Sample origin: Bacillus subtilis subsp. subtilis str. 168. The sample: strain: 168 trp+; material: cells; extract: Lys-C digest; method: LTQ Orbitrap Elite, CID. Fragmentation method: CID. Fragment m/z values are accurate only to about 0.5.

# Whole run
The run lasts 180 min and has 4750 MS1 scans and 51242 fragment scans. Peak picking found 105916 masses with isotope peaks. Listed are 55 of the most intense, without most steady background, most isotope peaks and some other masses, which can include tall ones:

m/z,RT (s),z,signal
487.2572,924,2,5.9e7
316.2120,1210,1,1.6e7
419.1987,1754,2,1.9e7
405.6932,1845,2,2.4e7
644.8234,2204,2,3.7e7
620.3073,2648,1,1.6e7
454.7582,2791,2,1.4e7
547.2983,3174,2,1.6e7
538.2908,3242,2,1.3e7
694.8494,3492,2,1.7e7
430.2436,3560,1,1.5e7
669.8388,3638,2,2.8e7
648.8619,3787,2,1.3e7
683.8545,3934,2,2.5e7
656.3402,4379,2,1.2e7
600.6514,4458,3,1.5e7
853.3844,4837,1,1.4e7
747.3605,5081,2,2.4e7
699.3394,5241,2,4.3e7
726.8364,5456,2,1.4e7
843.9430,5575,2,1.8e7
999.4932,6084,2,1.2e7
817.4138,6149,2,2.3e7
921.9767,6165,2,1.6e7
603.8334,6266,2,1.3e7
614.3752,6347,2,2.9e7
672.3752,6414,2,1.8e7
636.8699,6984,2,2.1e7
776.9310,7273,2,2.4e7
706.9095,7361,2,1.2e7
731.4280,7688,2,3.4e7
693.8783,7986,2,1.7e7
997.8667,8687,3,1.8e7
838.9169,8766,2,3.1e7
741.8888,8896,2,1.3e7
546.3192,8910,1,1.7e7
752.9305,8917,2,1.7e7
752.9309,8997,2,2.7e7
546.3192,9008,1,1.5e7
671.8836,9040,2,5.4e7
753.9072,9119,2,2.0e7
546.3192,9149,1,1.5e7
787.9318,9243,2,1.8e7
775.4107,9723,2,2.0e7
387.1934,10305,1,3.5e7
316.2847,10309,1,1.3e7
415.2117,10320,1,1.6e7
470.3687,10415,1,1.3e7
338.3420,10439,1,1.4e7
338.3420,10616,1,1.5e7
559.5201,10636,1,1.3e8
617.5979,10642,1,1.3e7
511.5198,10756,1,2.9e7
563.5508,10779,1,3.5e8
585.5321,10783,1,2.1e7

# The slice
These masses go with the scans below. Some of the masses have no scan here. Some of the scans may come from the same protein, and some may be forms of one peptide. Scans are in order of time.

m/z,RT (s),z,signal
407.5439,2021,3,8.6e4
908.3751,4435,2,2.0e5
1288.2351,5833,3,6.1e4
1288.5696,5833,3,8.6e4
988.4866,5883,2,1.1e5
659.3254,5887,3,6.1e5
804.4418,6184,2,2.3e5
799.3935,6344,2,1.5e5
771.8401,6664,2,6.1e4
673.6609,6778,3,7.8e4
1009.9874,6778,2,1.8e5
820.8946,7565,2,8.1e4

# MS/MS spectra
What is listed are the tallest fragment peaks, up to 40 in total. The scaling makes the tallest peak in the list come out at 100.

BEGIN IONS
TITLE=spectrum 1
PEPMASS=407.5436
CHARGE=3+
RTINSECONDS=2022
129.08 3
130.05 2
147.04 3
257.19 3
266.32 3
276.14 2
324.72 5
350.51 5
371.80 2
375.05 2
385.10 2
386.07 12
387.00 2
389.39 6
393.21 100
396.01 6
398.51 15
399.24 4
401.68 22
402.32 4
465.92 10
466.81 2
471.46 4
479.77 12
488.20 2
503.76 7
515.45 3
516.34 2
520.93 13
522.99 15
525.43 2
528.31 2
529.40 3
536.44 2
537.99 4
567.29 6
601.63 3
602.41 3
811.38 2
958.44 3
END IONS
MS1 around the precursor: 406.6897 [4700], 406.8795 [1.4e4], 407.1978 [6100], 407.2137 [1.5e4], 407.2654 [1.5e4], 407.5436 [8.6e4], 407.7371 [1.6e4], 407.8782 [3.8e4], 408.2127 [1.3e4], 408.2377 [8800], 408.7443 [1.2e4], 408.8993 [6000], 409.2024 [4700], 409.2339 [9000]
Peptide candidates:
1. [Carbamyl]-HVNRDYFVK, good
From: NADPH-dependent 7-cyano-7-deazaguanine reductase (queF, O31678)
Interpreted peaks:
y1-H2O: 129.08
y1: 147.04
y3: 393.21
parent-H2O 3+: 401.68
y7 2+: 471.46
b7 2+: 488.20
y8 2+: 520.93
b8 2+: 537.99
b6-NH3: 811.38
b7-NH3: 958.44

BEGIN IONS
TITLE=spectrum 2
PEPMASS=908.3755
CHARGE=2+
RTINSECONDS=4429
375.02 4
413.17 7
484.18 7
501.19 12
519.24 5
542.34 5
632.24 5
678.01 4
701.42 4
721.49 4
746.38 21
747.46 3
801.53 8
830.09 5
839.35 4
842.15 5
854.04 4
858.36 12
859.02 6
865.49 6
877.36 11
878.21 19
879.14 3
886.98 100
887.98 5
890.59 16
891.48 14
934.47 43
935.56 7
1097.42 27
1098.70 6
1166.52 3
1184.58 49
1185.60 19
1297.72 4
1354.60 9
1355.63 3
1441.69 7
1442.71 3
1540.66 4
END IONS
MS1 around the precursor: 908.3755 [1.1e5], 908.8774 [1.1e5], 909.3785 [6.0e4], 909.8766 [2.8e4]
Peptide candidates:
1. [Carbamyl]-GGGC[Carbamidomethyl]SGLSYGMGFEHEK, good
From: Uncharacterized protein SufA (sufA, O32113)
Interpreted peaks:
b4: 375.02
y3: 413.17
b6-H2O: 501.19
b6: 519.24
y4: 542.34
b7: 632.24
y12 2+: 678.01
b8-H2O: 701.42
y13 2+: 721.49
y6: 746.38
y6 isotope: 747.46
y14 2+: 801.53
y15 2+: 830.09
y16 2+: 858.36
y7: 877.36
y8: 934.47
y8 isotope: 935.56
y9: 1097.42
y10-H2O: 1166.52
y10: 1184.58
y10 isotope: 1185.60
y11: 1297.72
y12: 1354.60
y12 isotope: 1355.63
y13: 1441.69
y13 isotope: 1442.71
b15: 1540.66

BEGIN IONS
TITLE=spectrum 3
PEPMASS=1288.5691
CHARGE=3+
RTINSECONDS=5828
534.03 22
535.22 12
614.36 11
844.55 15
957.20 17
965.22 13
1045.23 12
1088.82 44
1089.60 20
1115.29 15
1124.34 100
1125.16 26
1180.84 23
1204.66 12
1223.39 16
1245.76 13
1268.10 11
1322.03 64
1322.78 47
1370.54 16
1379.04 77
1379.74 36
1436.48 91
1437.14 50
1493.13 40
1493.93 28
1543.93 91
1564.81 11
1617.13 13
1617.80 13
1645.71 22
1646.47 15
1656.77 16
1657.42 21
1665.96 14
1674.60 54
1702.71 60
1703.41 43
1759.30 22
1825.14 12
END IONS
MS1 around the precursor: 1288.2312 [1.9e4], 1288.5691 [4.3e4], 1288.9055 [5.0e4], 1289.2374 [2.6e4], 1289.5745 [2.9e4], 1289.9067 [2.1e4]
Peptide candidates:
1. QSMLGGGFTIDNPNAIASC[Carbamidomethyl]GC[Carbamidomethyl]GSSFRTATN[Deamidated]AGKPEEC[Carbamidomethyl], tentative
2. QSMLGGGFTIDNPN[Deamidated]AIASC[Carbamidomethyl]GC[Carbamidomethyl]GSSFRTATNAGKPEEC[Carbamidomethyl], speculative
3. QSMLGGGFTIDN[Deamidated]PNAIASC[Carbamidomethyl]GC[Carbamidomethyl]GSSFRTATNAGKPEEC[Carbamidomethyl], speculative
From: Uncharacterized protein SufA (sufA, O32113), if the peptide is right
Interpreted peaks for the first candidate:
y4: 534.03
b7-NH3: 614.36
b17 2+: 844.55
y18 2+: 965.22
y19 2+: 1045.23
y20 2+: 1088.82
y21 2+: 1124.34
y22 2+ or b35-NH3 3+: 1180.84
b12-NH3: 1204.66
y25 2+: 1322.03
y26-NH3 2+ or y26-H2O 2+: 1370.54
y26 2+: 1379.04
y27 2+: 1436.48
y28 2+: 1493.13
y29 2+: 1543.93
y30 2+: 1617.13
y31 2+: 1645.71
b33-H2O 2+: 1656.77
b33 2+: 1665.96
y32 2+: 1674.60
y33 2+: 1702.71
y34 2+: 1759.30
y35 2+: 1825.14

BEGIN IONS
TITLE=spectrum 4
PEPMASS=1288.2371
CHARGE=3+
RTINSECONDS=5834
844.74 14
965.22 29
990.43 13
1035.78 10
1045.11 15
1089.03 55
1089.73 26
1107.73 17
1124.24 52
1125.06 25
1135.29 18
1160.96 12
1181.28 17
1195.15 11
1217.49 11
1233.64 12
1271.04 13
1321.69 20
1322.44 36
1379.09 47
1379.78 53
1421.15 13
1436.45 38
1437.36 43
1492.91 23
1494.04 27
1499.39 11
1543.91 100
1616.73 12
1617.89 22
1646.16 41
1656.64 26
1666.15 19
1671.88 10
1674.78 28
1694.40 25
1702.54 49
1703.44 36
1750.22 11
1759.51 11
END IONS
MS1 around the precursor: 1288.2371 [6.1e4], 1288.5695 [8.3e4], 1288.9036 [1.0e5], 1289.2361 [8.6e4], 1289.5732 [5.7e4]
Peptide candidates:
1. QSMLGGGFTIDNPNAIASC[Carbamidomethyl]GC[Carbamidomethyl]GSSFRTATNAGKPEEC[Carbamidomethyl], tentative
From: Uncharacterized protein SufA (sufA, O32113), if the peptide is right
Interpreted peaks:
y18 2+: 965.22
y19 2+: 1045.11
b11: 1107.73
y21 2+: 1124.24
y33 3+: 1135.29
y25 2+: 1321.69
y26 2+: 1379.09
y27 2+: 1436.45
y28 2+: 1492.91
b16 or y30 2+: 1616.73
y33 2+: 1702.54

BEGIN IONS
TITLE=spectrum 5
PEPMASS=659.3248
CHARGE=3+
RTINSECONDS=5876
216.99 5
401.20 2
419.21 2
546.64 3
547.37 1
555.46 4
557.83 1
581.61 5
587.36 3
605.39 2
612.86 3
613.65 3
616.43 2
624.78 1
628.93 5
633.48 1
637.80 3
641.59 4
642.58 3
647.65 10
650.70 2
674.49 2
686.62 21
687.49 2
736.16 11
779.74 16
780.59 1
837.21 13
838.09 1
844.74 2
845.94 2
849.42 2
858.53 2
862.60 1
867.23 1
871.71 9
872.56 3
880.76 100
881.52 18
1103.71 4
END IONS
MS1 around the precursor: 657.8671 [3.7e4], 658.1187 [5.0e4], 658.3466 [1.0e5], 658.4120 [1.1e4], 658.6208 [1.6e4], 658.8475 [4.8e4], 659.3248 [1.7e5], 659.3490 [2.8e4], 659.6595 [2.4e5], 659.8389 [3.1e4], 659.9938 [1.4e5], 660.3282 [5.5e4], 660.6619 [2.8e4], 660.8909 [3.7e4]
Peptide candidates:
1. SESDSVFDQHGITVLVDK, firm
From: Uncharacterized protein SufA (sufA, O32113)
Interpreted peaks:
b2: 216.99
y11 2+: 612.86
y12 2+: 686.62
y13 2+: 736.16
y14 2+: 779.74
y15 2+: 837.21
y8: 844.74
y16-H2O 2+: 871.71
y16 2+: 880.76

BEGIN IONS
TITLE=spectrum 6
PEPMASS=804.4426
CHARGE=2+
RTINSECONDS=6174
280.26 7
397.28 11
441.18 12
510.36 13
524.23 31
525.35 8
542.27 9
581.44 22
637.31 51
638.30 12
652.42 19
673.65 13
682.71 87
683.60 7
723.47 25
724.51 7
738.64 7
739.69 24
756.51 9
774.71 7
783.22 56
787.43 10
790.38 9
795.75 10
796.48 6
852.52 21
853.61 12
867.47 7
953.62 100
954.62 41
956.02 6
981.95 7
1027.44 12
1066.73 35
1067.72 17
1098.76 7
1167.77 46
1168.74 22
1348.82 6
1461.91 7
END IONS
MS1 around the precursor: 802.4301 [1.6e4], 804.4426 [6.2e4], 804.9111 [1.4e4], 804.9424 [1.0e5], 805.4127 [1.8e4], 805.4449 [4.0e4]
Peptide candidates:
1. [Carbamyl]-SNPVTITEAAALHIK, good
From: Uncharacterized protein SufA (sufA, O32113)
Interpreted peaks:
y3: 397.28
b4: 441.18
y4: 510.36
b5-H2O: 524.23
b5: 542.27
y5: 581.44
b6-H2O: 637.31
y6: 652.42
y13-H2O 2+: 673.65
y13 2+: 682.71
y7: 723.47
y7 isotope: 724.51
y14 2+: 739.69
b7: 756.51
parent-H2O 2+: 795.75
y8: 852.52
y8 isotope: 853.61
b8-H2O: 867.47
y9: 953.62
y9 isotope: 954.62
b10: 1027.44
y10: 1066.73
y10 isotope: 1067.72
b11: 1098.76
y11: 1167.77
y11 isotope: 1168.74
b13: 1348.82
b14: 1461.91

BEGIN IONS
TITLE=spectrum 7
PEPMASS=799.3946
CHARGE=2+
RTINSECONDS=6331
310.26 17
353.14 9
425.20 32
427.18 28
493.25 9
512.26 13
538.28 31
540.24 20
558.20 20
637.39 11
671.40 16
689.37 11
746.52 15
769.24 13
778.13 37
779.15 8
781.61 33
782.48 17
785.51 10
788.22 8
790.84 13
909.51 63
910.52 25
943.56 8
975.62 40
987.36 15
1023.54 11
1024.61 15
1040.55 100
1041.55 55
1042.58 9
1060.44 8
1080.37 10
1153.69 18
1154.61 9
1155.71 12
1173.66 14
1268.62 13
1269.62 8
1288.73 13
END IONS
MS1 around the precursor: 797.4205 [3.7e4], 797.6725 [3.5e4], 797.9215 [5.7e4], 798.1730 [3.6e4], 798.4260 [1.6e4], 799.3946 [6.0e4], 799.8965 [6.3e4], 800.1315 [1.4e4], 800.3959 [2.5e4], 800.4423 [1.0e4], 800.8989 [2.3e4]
Peptide candidates:
1. ESLDIMNGTVIDYK, firm
From: Uncharacterized protein SufA (sufA, O32113)
Interpreted peaks:
y2: 310.26
y3: 425.20
b4-H2O: 427.18
y4: 538.28
b5-H2O: 540.24
b5: 558.20
y5: 637.39
b6-H2O: 671.40
b6: 689.37
y8: 909.51
y8 isotope: 910.52
b9-H2O: 943.56
y9-NH3: 1023.54
y9: 1040.55
y9 isotope: 1041.55
b10: 1060.44
y10: 1153.69
y10 isotope: 1154.61
b11-H2O: 1155.71
b11: 1173.66
y11: 1268.62
y11 isotope: 1269.62
b12: 1288.73

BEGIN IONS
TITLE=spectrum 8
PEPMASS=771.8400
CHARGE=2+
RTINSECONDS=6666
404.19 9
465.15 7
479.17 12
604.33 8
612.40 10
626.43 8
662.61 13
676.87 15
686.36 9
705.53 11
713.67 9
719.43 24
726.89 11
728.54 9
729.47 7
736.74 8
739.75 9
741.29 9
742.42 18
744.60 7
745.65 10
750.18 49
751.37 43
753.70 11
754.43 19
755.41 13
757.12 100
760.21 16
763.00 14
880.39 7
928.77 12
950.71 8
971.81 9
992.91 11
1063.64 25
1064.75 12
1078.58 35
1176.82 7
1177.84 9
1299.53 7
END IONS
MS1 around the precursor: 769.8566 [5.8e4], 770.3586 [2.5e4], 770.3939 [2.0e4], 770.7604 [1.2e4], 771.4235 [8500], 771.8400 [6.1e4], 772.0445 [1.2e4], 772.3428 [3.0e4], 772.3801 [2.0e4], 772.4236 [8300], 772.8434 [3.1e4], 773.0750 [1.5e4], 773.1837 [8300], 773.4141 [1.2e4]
Peptide candidates:
1. [Carbamyl]-FNC[Carbamidomethyl]PEFTSLC[Carbamidomethyl]PK, tentative
From: NADPH-dependent 7-cyano-7-deazaguanine reductase (queF, O31678), if the peptide is right
Interpreted peaks:
y3: 404.19
b3: 465.15
y5: 604.33
y11 2+: 676.87
y6: 705.53
parent-H2O 2+: 763.00
y9: 1078.58
b10: 1299.53

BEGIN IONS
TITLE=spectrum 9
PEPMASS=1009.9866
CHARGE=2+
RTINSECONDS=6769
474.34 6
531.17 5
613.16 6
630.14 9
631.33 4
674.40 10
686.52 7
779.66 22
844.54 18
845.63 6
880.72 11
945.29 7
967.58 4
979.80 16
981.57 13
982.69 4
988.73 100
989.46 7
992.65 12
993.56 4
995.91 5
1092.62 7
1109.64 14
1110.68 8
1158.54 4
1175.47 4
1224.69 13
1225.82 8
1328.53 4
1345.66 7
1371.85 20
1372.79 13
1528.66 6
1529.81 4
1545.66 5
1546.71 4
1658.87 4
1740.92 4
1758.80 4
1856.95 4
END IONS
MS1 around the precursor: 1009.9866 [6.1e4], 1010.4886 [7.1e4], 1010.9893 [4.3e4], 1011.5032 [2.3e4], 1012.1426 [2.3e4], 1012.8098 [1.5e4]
Against scan 5, the neutral mass is about 43.01 Da heavier. The peaks in common include scan 5's y8, y12 2+, y14 2+ and y16 2+.
Peptide candidates:
1. [Carbamyl]-SESDSVFDQHGITVLVDK, fair
From: Uncharacterized protein SufA (sufA, O32113), if the peptide is right
Interpreted peaks:
y4: 474.34
b5-H2O: 531.17
b6-H2O: 630.14
b6-H2O isotope: 631.33
y6: 674.40
y12 2+: 686.52
y14 2+: 779.66
y8: 844.54
y8 isotope: 845.63
y16 2+: 880.72
y17 2+: 945.29
y9: 981.57
y9 isotope: 982.69
y10-NH3: 1092.62
y10: 1109.64
y10 isotope: 1110.68
b10-NH3: 1158.54
b10: 1175.47
y11: 1224.69
y11 isotope: 1225.82
b12-NH3: 1328.53
b12: 1345.66
y12: 1371.85
y12 isotope: 1372.79
b14-NH3: 1528.66
b14-NH3 isotope: 1529.81
b14: 1545.66
b14 isotope: 1546.71
b15: 1658.87
b16-NH3: 1740.92

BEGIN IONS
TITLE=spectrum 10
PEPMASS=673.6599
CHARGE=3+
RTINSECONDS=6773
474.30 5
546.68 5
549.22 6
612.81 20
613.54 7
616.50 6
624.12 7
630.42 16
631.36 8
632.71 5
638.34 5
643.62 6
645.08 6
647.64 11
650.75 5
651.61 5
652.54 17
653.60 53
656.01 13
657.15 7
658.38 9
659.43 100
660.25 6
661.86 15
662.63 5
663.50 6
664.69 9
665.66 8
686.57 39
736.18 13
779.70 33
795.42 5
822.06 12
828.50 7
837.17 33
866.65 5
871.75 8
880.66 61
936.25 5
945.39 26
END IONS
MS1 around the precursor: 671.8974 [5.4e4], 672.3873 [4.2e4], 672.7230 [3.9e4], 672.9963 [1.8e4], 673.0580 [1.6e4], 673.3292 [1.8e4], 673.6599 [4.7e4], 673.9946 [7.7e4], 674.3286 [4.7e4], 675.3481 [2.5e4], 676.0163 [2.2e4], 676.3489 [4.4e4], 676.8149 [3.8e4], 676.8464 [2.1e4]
Compared with scan 5, the neutral mass is about 43.01 Da heavier. The peaks in common include that scan's y11 2+, y12 2+, y13 2+, y14 2+, y15 2+ and y16 2+.
Peptide candidates:
1. [Carbamyl]-SESDSVFDQHGITVLVDK, good
From: Uncharacterized protein SufA (sufA, O32113)
Interpreted peaks:
y4: 474.30
b5: 549.22
y11 2+: 612.81
y17 3+ or b6-H2O: 630.42
y12 2+: 686.57
y13 2+: 736.18
y14 2+: 779.70
b7: 795.42
y15 2+: 837.17
y16 2+: 880.66
y17 2+: 945.39

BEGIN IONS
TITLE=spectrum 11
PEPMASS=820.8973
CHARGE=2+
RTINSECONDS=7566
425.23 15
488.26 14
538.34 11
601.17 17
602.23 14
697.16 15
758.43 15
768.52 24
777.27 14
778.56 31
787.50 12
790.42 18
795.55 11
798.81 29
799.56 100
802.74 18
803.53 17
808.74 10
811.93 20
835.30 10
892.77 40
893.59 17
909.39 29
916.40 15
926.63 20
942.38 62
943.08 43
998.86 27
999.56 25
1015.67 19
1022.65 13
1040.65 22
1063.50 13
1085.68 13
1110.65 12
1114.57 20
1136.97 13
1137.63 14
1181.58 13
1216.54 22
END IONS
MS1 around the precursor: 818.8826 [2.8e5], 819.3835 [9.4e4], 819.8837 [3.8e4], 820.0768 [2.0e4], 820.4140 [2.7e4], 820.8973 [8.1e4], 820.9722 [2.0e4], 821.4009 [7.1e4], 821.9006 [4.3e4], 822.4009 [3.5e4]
Peptide candidates:
1. [Carbamyl]-ESLDIMNGTVIDYK, tentative
From: Uncharacterized protein SufA (sufA, O32113), if the peptide is right
Interpreted peaks:
y3: 425.23
b4: 488.26
y4: 538.34
b5: 601.17
y7: 795.55
parent-H2O 2+: 811.93
y8: 909.39
y9: 1040.65
b11: 1216.54

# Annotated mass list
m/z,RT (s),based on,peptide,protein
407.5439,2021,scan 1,[Carbamyl]-HVNRDYFVK,queF
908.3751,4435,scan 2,[Carbamyl]-GGGC[Carbamidomethyl]SGLSYGMGFEHEK,sufA
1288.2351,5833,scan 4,QSMLGGGFTIDNPNAIASC[Carbamidomethyl]GC[Carbamidomethyl]GSSFRTATNAGKPEEC[Carbamidomethyl] (uncertain),"sufA, if the peptide is right"
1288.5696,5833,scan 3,QSMLGGGFTIDNPNAIASC[Carbamidomethyl]GC[Carbamidomethyl]GSSFRTATN[Deamidated]AGKPEEC[Carbamidomethyl] (only a guess),"sufA, if the peptide is right"
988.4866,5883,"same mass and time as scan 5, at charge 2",SESDSVFDQHGITVLVDK,sufA
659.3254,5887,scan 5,SESDSVFDQHGITVLVDK,sufA
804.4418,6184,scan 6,[Carbamyl]-SNPVTITEAAALHIK,sufA
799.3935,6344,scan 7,ESLDIMNGTVIDYK,sufA
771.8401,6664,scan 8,[Carbamyl]-FNC[Carbamidomethyl]PEFTSLC[Carbamidomethyl]PK (only a guess),"queF, if the peptide is right"
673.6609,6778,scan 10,[Carbamyl]-SESDSVFDQHGITVLVDK,sufA
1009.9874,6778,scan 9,[Carbamyl]-SESDSVFDQHGITVLVDK (uncertain),"sufA, if the peptide is right"
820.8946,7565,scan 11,[Carbamyl]-ESLDIMNGTVIDYK (only a guess),"sufA, if the peptide is right"

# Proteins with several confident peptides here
- Scans 2, 5, 6, 7 and 10: 4 peptides of Uncharacterized protein SufA (sufA, O32113). These scans cover residues 2-16 and 35-83 of its 120 residues. Scans 3, 4, 9 and 11 may belong here too.